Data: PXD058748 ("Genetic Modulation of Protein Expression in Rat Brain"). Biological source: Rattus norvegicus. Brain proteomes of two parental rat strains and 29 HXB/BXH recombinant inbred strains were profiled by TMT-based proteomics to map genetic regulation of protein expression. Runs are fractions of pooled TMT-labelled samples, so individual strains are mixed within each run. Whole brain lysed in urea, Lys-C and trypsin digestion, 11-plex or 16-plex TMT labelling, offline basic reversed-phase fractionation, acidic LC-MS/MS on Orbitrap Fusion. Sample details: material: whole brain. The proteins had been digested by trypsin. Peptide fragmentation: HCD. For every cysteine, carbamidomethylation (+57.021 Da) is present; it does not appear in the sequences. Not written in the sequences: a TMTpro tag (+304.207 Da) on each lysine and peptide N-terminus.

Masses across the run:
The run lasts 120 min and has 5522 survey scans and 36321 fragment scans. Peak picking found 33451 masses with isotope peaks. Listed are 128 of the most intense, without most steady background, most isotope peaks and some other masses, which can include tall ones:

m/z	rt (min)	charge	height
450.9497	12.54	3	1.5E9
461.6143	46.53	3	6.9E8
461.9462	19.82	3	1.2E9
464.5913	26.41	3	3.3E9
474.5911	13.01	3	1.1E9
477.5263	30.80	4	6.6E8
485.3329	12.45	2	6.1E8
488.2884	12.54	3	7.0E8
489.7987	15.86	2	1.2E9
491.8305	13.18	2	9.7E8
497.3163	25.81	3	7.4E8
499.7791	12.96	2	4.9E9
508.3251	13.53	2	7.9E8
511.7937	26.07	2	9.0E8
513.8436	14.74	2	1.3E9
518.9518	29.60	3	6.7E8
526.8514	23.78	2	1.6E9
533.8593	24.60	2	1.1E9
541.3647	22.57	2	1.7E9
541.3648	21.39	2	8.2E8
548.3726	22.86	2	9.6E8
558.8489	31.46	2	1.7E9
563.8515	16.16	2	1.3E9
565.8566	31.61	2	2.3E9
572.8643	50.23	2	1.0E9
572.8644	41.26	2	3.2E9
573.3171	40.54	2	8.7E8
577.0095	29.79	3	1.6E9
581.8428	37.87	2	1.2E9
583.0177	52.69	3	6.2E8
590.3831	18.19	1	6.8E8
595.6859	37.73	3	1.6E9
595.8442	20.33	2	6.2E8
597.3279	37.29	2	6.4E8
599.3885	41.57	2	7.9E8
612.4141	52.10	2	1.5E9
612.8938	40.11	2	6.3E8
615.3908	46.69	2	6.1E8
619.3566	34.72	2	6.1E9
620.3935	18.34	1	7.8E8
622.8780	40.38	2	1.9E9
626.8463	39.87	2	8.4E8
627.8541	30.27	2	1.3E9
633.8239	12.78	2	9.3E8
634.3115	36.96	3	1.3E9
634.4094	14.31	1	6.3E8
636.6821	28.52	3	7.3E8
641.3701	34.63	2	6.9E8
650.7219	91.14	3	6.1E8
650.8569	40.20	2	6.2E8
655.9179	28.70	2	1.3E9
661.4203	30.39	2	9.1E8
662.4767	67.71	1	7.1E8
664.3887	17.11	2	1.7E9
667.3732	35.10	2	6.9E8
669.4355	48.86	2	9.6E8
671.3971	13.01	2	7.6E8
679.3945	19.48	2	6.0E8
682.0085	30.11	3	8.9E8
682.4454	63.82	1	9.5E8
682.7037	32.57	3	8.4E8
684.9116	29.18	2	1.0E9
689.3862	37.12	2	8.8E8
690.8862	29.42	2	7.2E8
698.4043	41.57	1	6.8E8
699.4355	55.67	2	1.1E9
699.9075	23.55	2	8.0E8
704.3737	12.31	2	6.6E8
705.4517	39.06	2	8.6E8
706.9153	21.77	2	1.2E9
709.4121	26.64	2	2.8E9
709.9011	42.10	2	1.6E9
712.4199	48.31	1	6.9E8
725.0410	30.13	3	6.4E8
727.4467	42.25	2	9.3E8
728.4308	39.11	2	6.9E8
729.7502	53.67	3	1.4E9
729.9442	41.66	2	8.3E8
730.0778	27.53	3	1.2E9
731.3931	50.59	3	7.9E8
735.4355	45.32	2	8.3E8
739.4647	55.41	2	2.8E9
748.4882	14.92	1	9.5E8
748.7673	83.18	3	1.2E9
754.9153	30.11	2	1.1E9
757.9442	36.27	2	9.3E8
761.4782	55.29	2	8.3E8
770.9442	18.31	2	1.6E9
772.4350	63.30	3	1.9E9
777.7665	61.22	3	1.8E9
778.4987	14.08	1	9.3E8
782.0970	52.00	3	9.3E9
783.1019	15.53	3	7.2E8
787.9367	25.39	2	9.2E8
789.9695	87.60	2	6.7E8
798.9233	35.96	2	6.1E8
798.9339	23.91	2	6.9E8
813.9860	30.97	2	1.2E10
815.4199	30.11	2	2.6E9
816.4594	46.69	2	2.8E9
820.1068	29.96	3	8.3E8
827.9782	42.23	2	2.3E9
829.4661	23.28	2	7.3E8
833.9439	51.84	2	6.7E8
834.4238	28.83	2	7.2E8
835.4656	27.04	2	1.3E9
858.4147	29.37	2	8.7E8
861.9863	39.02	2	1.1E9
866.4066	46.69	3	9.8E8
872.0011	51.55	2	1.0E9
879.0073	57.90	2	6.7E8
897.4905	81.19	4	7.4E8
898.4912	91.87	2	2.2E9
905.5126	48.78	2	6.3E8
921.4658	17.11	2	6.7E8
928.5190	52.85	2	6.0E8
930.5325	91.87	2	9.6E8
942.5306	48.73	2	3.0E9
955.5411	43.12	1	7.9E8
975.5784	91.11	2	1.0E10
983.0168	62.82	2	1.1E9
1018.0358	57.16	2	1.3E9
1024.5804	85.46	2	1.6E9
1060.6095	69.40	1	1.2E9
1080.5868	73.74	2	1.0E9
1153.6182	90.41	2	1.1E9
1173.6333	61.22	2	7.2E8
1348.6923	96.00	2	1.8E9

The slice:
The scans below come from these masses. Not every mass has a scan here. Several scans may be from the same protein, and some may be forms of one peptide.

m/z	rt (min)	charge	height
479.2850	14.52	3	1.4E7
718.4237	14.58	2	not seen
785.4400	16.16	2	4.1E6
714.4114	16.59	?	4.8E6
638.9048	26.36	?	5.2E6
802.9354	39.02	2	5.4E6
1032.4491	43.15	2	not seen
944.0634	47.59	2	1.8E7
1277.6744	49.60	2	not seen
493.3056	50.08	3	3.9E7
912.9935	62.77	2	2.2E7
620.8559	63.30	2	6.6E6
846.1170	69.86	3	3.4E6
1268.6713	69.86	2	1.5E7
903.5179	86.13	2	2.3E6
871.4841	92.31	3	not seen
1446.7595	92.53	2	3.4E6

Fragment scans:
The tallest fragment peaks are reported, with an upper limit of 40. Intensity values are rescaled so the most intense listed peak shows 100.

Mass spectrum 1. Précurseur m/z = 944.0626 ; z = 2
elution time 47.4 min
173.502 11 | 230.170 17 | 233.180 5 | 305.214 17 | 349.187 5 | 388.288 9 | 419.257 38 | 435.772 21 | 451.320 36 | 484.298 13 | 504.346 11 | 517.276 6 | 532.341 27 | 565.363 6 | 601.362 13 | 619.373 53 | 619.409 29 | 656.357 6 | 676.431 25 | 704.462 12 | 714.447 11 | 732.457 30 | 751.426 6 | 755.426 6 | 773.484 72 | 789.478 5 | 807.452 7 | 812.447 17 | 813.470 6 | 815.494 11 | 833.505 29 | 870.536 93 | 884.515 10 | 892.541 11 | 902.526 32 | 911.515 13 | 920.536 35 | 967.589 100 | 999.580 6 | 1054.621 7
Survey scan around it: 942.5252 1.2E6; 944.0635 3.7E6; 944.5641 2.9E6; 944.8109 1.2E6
Interpreted peaks:
- 305.214: whole tag
- 349.187: internal PPPG
- 419.257: b1
- 435.772: y6++
- 451.320: y1
- 484.298: y7++
- 504.346: a2
- 517.276: internal PPPGPA
- 532.341: b2
- 601.362: b3-H2O
- 619.373: b3
- 619.409: y3
- 676.431: y4
- 704.462: a4
- 714.447: b4-H2O
- 732.457: b4
- 773.484: y5
- 815.494: b5-H2O
- 833.505: b5
- 870.536: y6
- 892.541: a6
- 902.526: b6-H2O
- 920.536: b6
- 967.589: y7
- 999.580: b7-H2O
- 1054.621: y8
Best hit: NLSITSPPPGPAK
Assignment confidence: 99%
Other possibilities: none

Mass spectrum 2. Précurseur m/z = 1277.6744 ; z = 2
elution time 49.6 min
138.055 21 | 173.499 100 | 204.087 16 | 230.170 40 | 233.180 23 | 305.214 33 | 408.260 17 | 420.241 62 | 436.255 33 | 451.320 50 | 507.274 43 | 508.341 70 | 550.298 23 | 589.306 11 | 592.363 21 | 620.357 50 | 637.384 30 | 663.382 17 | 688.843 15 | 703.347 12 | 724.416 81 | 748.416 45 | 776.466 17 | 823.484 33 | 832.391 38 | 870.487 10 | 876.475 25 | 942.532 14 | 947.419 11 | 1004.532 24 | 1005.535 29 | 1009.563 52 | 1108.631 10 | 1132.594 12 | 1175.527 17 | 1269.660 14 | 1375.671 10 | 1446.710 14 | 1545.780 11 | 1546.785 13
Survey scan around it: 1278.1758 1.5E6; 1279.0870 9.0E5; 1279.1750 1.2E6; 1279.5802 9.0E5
Interpreted peaks:
- 305.214: whole tag
- 420.241: b1
- 451.320: y1
- 507.274: b2
- 508.341: y2
- 592.363: a3
- 620.357: b3
- 637.384: y3
- 724.416: y4
- 748.416: b4
- 823.484: y5
- 876.475: b5
- 1004.532: b6
- 1005.535: b6 13C
- 1009.563: y6
- 1108.631: y7
- 1132.594: b7
- 1375.671: b9
- 1446.710: b10
- 1545.780: b11
- 1546.785: b11 13C
Best hit: DSIQQQQNEAVWVSEGK
Assignment confidence: 99%
Other possibilities: none

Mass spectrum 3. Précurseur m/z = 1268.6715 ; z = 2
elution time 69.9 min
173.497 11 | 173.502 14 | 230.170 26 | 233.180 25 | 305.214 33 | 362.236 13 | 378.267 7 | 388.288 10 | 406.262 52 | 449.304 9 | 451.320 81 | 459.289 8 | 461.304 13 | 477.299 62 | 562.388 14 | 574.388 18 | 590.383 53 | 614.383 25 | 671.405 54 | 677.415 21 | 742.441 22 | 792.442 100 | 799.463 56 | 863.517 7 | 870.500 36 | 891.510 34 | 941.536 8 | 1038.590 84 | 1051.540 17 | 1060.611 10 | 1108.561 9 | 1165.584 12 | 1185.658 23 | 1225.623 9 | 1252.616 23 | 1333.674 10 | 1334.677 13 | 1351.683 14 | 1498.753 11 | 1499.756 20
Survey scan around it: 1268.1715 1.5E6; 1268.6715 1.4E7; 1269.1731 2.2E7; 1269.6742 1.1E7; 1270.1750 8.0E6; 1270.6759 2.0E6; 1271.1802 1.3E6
Interpreted peaks:
- 305.214: whole tag
- 378.267: a1
- 406.262: b1
- 449.304: a2
- 451.320: y1
- 459.289: b2-H2O
- 477.299: b2
- 562.388: a3
- 590.383: b3
- 614.383: y2
- 671.405: y3
- 677.415: b4
- 742.441: y4
- 792.442: b5
- 799.463: y5
- 863.517: a6
- 870.500: y6
- 891.510: b6
- 941.536: y7
- 1038.590: y8
- 1051.540: b7
- 1108.561: b8
- 1165.584: b9
- 1185.658: y9
- 1252.616: b10
- 1333.674: b11-H2O
- 1334.677: b11-H2O 13C
- 1351.683: b11
- 1498.753: b12
- 1499.756: b12 13C
Best hit: TALSDVCGGSVFPAAGAGYK
Assignment confidence: 99%
Other possibilities: none

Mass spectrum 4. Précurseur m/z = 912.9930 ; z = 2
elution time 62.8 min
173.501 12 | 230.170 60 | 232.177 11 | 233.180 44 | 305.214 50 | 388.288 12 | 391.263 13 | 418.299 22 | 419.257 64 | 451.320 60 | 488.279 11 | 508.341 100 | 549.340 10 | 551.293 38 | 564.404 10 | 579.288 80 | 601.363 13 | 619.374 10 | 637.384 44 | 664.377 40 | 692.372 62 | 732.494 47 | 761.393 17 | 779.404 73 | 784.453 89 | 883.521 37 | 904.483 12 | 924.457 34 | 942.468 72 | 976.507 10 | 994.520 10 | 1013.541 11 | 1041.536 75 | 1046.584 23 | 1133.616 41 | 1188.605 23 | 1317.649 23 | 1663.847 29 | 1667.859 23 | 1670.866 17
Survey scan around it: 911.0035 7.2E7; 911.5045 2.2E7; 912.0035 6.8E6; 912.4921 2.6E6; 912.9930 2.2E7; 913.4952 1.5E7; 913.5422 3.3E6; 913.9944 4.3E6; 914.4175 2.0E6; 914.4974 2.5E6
Interpreted peaks:
- 305.214: whole tag
- 391.263: a1
- 419.257: b1
- 451.320: y1
- 508.341: y2
- 551.293: a2
- 579.288: b2
- 619.374: y3-H2O
- 637.384: y3
- 664.377: a3
- 692.372: b3
- 761.393: b4-H2O
- 779.404: b4
- 784.453: y4
- 883.521: y5
- 904.483: parent-NH3++
- 924.457: b5-H2O
- 942.468: b5
- 1013.541: a6
- 1041.536: b6
- 1046.584: y6
- 1133.616: y7
- 1188.605: b7
- 1317.649: b8
Best hit: NCISYVFEGK
Assignment confidence: 99%
Other possibilities: none

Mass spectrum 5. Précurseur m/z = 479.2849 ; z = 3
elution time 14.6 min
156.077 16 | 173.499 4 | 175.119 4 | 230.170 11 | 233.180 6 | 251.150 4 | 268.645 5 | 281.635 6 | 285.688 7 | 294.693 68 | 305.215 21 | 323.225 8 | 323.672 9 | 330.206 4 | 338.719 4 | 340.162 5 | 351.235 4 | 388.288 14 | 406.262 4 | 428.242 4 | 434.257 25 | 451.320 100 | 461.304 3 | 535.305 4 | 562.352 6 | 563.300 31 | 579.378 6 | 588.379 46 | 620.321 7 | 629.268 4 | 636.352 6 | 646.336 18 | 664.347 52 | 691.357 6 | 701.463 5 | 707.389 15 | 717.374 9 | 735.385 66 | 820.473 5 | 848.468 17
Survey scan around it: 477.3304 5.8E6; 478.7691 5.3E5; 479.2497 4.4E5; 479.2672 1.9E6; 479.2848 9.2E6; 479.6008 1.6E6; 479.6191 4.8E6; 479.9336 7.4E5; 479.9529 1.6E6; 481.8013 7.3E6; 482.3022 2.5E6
Interpreted peaks:
- 251.150: internal IH
- 294.693: y2++
- 305.215: whole tag
- 351.235: y3++
- 406.262: a1
- 434.257: b1
- 451.320: y1
- 535.305: a2
- 563.300: b2
- 588.379: y2
- 636.352: a3
- 646.336: b3-H2O
- 664.347: b3
- 701.463: y3
- 707.389: a4
- 717.374: b4-H2O
- 735.385: b4
- 820.473: a5
- 848.468: b5
Best hit: EETAIHK
Assignment confidence: 99%
Other possibilities: none

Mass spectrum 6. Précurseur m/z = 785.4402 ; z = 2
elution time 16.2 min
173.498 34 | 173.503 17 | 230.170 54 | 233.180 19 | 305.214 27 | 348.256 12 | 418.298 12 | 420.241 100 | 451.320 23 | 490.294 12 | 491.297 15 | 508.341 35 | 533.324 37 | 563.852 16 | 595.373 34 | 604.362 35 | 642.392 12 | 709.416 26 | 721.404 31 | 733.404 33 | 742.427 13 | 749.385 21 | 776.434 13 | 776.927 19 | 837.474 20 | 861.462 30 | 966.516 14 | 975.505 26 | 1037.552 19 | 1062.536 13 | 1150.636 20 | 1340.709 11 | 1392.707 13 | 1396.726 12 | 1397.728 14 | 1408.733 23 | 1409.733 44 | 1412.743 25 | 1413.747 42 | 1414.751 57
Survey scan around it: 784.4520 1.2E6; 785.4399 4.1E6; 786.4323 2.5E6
Interpreted peaks:
- 305.214: whole tag
- 420.241: b1
- 451.320: y1
- 508.341: y2
- 533.324: b2
- 595.373: y3
- 604.362: b3
- 709.416: y4
- 733.404: b4
- 776.434: parent-H2O++
- 776.927: parent-NH3++
- 837.474: y5
- 861.462: b5
- 966.516: y6
- 975.505: b6
- 1037.552: y7
- 1062.536: b7
- 1150.636: y8
Best hit: DLAEQNSGK
Assignment confidence: 99%
Other possibilities: none

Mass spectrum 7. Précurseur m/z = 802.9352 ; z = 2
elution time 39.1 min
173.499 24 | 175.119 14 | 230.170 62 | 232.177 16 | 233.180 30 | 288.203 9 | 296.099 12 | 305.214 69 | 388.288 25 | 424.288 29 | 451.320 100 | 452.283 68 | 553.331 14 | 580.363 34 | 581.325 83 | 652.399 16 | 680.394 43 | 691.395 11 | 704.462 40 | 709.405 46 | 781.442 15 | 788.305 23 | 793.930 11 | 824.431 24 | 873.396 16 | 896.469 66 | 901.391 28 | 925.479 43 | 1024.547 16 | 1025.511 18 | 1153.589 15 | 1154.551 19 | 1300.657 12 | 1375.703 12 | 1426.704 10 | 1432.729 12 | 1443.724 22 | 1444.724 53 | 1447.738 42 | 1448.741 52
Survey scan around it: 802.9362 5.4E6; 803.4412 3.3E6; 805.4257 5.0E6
Interpreted peaks:
- 305.214: whole tag
- 424.288: a1
- 451.320: y1
- 452.283: b1
- 553.331: a2
- 580.363: y2
- 581.325: b2
- 652.399: a3
- 680.394: b3
- 691.395: y3-H2O
- 709.405: y3
- 781.442: b4
- 793.930: parent-H2O++
- 824.431: y4
- 896.469: b5
- 925.479: y5
- 1024.547: y6
- 1025.511: b6
- 1153.589: y7
- 1154.551: b7
Best hit: FEVTDEEK
Assignment confidence: 99%
Other possibilities: none

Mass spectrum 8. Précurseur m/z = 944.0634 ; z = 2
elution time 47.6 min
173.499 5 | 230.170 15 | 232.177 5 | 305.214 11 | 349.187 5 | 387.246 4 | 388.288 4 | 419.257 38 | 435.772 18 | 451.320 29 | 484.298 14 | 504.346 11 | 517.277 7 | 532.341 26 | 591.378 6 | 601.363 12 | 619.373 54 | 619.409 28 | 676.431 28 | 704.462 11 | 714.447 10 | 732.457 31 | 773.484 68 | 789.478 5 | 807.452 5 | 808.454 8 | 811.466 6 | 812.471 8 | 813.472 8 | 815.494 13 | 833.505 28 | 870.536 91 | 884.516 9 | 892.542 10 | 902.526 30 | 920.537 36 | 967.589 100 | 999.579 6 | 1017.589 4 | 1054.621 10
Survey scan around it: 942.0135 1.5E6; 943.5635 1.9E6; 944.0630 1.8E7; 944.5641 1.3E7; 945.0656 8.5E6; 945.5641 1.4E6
The same precursor as scan 1 and at about the same time. Recurring here: scan 1's y3, y4, y5, y6, y6++, y7, y7++ and y8.
Interpreted peaks:
- 305.214: whole tag
- 349.187: internal PPPG
- 419.257: b1
- 435.772: y6++
- 451.320: y1
- 484.298: y7++
- 504.346: a2
- 517.277: internal PPPGPA
- 532.341: b2
- 591.378: a3
- 601.363: b3-H2O
- 619.373: b3
- 619.409: y3
- 676.431: y4
- 704.462: a4
- 714.447: b4-H2O
- 732.457: b4
- 773.484: y5
- 815.494: b5-H2O
- 833.505: b5
- 870.536: y6
- 892.542: a6
- 902.526: b6-H2O
- 920.537: b6
- 967.589: y7
- 999.579: b7-H2O
- 1017.589: b7
- 1054.621: y8
Best hit: NLSITSPPPGPAK
Assignment confidence: 99%
Other possibilities: none

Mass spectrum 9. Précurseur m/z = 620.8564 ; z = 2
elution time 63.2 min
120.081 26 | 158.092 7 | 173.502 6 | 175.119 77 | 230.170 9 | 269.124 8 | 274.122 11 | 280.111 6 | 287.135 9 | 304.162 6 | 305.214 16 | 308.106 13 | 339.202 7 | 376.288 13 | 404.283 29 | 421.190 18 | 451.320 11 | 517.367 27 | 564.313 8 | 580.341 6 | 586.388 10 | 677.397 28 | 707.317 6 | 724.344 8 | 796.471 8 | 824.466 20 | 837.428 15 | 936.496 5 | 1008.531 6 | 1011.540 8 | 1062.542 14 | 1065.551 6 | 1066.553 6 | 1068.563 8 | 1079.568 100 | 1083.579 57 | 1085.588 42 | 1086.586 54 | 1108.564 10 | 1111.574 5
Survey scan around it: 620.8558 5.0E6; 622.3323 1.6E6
Interpreted peaks:
- 120.081: immonium F
- 158.092: y1-NH3
- 175.119: y1
- 287.135: y2-NH3
- 304.162: y2
- 305.214: whole tag
- 376.288: a1
- 404.283: b1
- 421.190: internal ICF
- 517.367: b2
- 564.313: y4
- 677.397: b3
- 707.317: y5-NH3
- 724.344: y5
- 796.471: a4
- 824.466: b4
- 837.428: y6
Best hit: VICFIER
Assignment confidence: 99%
Other possibilities: none

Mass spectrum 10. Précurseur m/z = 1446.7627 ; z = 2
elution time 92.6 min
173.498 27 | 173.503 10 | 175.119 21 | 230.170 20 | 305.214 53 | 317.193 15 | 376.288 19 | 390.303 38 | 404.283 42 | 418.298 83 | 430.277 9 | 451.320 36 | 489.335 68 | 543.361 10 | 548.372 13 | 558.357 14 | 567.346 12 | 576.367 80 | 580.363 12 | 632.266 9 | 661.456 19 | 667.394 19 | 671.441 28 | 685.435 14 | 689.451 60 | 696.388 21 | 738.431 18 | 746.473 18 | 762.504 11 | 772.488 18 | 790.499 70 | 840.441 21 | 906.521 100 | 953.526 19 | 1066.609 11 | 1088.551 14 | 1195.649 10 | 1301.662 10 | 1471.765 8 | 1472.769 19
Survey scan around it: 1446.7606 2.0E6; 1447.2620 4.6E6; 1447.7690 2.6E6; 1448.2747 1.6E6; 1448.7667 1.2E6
Interpreted peaks:
- 175.119: y1
- 305.214: whole tag
- 317.193: y3
- 390.303: a1
- 418.298: b1
- 430.277: y4
- 489.335: b2
- 543.361: y5
- 548.372: a3
- 558.357: b3-H2O
- 576.367: b3
- 661.456: a4
- 671.441: b4-H2O
- 685.435: y7
- 689.451: b4
- 762.504: a5
- 772.488: b5-H2O
- 790.499: b5
- 1088.551: y10
- 1301.662: y12
- 1471.765: y14
Best hit: LASLTPGFSGADVANVCNEAALIAAR
Assignment confidence: 99%
Other possibilities: none

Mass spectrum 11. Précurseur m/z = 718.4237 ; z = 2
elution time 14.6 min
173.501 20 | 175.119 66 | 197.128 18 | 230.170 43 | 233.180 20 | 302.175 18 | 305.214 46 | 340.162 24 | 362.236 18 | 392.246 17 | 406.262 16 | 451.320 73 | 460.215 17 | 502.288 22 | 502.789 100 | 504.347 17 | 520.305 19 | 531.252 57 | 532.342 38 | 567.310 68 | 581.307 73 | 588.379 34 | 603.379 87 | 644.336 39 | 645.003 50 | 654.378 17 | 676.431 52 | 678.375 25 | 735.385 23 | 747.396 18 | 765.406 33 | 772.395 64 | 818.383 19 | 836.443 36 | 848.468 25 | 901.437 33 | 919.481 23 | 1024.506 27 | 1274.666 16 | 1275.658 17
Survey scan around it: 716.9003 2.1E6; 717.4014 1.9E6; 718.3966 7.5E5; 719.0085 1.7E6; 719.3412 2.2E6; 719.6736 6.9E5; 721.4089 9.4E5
Same neutral mass as scan 5, at another charge and at about the same time. Recurring here: that scan's b4, b5, y1 and y2.
Interpreted peaks:
- 305.214: whole tag
- 406.262: a1
- 451.320: y1
- 588.379: y2
- 735.385: b4
- 848.468: b5
Best hit: EETAIHK
Assignment confidence: 90%
Other possibilities: none

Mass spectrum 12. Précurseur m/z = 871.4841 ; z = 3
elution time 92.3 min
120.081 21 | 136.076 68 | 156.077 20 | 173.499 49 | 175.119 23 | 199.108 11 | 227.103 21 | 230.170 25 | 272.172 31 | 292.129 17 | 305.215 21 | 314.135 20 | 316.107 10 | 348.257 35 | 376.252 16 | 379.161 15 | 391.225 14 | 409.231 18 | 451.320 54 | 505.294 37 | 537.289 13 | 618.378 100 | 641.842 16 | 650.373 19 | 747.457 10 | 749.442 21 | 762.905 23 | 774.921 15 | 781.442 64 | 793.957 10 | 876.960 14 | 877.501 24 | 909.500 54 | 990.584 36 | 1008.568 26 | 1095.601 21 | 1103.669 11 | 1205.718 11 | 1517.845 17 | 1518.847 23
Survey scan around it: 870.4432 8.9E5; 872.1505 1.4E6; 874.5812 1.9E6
Interpreted peaks:
- 136.076: immonium Y
- 175.119: y1
- 199.108: internal PE-CO
- 227.103: internal PE
- 272.172: y2
- 292.129: internal YQ
- 305.215: whole tag
- 314.135: internal SPE
- 348.257: a1
- 376.252: b1
- 409.231: y3
- 505.294: b2
- 537.289: y4
- 618.378: b3
- 650.373: y5
- 749.442: y6
- 781.442: b4
- 877.501: y7
- 909.500: b5
- 990.584: y8
- 1008.568: b6
- 1095.601: b7
- 1103.669: y9
- 1517.845: y13
- 1518.847: y13 13C
Best hit: AELYQVSPESTLLQVLQHPR
Assignment confidence: 99%
Other possibilities: none

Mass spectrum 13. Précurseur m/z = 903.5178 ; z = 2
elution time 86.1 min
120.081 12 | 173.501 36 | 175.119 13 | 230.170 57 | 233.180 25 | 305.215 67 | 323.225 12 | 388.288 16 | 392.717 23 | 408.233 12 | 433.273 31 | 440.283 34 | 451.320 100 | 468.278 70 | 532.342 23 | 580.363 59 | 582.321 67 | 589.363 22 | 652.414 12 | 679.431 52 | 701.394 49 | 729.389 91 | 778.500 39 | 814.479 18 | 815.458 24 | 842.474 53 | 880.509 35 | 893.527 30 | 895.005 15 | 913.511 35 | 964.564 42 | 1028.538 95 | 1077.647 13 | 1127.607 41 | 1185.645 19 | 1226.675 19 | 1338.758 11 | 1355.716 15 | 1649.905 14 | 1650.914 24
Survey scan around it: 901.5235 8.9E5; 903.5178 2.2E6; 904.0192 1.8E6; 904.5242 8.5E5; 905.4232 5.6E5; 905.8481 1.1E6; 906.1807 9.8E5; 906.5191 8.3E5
Interpreted peaks:
- 120.081: immonium F
- 305.215: whole tag
- 440.283: a1
- 451.320: y1
- 468.278: b1
- 580.363: y2
- 582.321: b2
- 679.431: y3
- 701.394: a3
- 729.389: b3
- 778.500: y4
- 814.479: a4
- 842.474: b4
- 893.527: y5
- 895.005: parent-NH3++
- 913.511: b5
- 964.564: y6
- 1028.538: b6
- 1077.647: y7
- 1127.607: b7
- 1226.675: b8
- 1338.758: y9
- 1355.716: b9
Best hit: YNFIADVVEK
Assignment confidence: 99%
Other possibilities: none

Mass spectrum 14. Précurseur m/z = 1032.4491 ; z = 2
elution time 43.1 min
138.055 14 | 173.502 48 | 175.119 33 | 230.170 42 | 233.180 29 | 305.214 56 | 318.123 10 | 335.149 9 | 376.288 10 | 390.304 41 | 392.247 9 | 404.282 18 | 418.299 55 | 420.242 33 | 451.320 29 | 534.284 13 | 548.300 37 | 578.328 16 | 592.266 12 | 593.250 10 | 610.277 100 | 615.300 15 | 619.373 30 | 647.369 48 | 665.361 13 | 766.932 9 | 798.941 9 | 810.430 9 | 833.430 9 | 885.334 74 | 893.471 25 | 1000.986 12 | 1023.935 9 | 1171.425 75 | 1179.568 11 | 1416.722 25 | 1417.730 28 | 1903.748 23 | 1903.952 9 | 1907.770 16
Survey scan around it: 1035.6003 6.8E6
Interpreted peaks:
- 175.119: y1
- 305.214: whole tag
- 318.123: y2-NH3
- 335.149: y2
- 390.304: a1
- 418.299: b1
- 578.328: b2
- 592.266: y4-H2O
- 593.250: y4-NH3
- 610.277: y4
- 665.361: b3
- 885.334: y6
- 893.471: b5
- 1023.935: parent-NH3++
- 1171.425: y9
- 1179.568: b8
Best hit: LCSLDNGDCDQFCR
Assignment confidence: 99%
Other possibilities: none

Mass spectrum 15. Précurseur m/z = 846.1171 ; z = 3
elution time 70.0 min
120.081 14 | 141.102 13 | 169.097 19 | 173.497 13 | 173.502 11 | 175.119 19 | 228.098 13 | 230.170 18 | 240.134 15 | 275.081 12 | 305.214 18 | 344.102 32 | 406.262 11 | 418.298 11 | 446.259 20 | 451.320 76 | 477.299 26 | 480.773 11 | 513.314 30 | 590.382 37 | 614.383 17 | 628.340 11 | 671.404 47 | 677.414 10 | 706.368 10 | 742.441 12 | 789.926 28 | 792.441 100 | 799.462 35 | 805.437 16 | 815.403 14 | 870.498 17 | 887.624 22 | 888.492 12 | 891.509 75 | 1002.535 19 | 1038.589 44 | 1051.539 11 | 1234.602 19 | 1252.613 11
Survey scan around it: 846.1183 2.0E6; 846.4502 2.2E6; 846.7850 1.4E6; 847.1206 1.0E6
The same neutral mass as scan 3, at another charge and at about the same time. The peaks in common include scan 3's b10, y1, y2, y3, y4, y5, y6 and y8.
Interpreted peaks:
- 120.081: immonium F
- 141.102: internal PA-CO
- 169.097: internal PA
- 240.134: internal PAA
- 275.081: internal CGG
- 305.214: whole tag
- 406.262: b1
- 451.320: y1
- 477.299: b2
- 590.382: b3
- 614.383: y2
- 671.404: y3
- 677.414: b4
- 742.441: y4
- 792.441: b5
- 799.462: y5
- 870.498: y6
- 891.509: b6
- 1038.589: y8
- 1051.539: b7
- 1234.602: b10-H2O
- 1252.613: b10
Best hit: TALSDVCGGSVFPAAGAGYK
Assignment confidence: 99%
Other possibilities: none

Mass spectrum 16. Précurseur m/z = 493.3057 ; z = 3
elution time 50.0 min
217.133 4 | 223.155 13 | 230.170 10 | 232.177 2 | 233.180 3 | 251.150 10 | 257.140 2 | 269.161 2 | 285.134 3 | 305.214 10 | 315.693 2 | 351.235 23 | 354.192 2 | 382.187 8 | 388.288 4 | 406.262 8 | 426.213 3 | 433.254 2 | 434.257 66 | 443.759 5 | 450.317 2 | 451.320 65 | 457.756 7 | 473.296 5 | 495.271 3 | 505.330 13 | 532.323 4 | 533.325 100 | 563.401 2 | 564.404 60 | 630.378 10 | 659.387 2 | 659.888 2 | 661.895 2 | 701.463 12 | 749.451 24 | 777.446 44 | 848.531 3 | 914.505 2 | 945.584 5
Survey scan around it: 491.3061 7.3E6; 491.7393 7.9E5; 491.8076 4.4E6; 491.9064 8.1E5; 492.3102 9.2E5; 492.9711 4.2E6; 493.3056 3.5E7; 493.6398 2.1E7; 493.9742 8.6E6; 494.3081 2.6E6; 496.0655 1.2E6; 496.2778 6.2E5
Interpreted peaks:
- 223.155: internal HL-CO
- 251.150: internal HL
- 257.140: internal FH-CO
- 285.134: internal FH
- 305.214: whole tag
- 351.235: y3++
- 382.187: internal PFH
- 406.262: a1
- 434.257: b1
- 451.320: y1
- 457.756: b5++
- 473.296: y5++
- 495.271: internal PFHL
- 505.330: a2
- 533.325: b2
- 564.404: y2
- 630.378: b3
- 701.463: y3
- 749.451: a4
- 777.446: b4
- 848.531: y4
- 914.505: b5
- 945.584: y5
Best hit: EVPFHLK
Assignment confidence: 99%
Other possibilities: none

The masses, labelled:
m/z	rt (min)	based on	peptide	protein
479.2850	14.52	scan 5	EETAIHK	Pcdh9
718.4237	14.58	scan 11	EETAIHK	Pcdh9
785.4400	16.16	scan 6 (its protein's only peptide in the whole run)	DLAEQNSGK	Cachd1 (rests on one peptide)
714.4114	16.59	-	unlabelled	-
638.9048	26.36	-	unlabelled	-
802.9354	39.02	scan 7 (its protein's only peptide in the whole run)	FEVTDEEK	Tmem134 (rests on one peptide)
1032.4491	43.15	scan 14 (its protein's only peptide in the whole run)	LCSLDNGDCDQFCR	F10 (rests on one peptide)
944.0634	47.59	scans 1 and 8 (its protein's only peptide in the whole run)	NLSITSPPPGPAK	Ahi1 (rests on one peptide)
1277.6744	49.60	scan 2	DSIQQQQNEAVWVSEGK	Tjp2
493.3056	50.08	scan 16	EVPFHLK	Pcdh9
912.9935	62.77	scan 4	NCISYVFEGK	Sbf1
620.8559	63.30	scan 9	VICFIER	Pcdh9
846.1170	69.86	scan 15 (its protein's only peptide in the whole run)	TALSDVCGGSVFPAAGAGYK	Inpp1 (rests on one peptide)
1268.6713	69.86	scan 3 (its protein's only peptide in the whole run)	TALSDVCGGSVFPAAGAGYK	Inpp1 (rests on one peptide)
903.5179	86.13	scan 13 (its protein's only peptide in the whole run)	YNFIADVVEK	Htra2 (rests on one peptide)
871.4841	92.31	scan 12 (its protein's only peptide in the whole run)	AELYQVSPESTLLQVLQHPR	Ttc4 (rests on one peptide)
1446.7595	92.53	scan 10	LASLTPGFSGADVANVCNEAALIAAR	Afg3l2

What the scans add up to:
- Scans 5, 9, 11 and 16: 3 peptides of Protocadherin 9 (Pcdh9, A0A8I5ZK96). These scans cover residues 321-327 and 399-412 of its 1237 residues.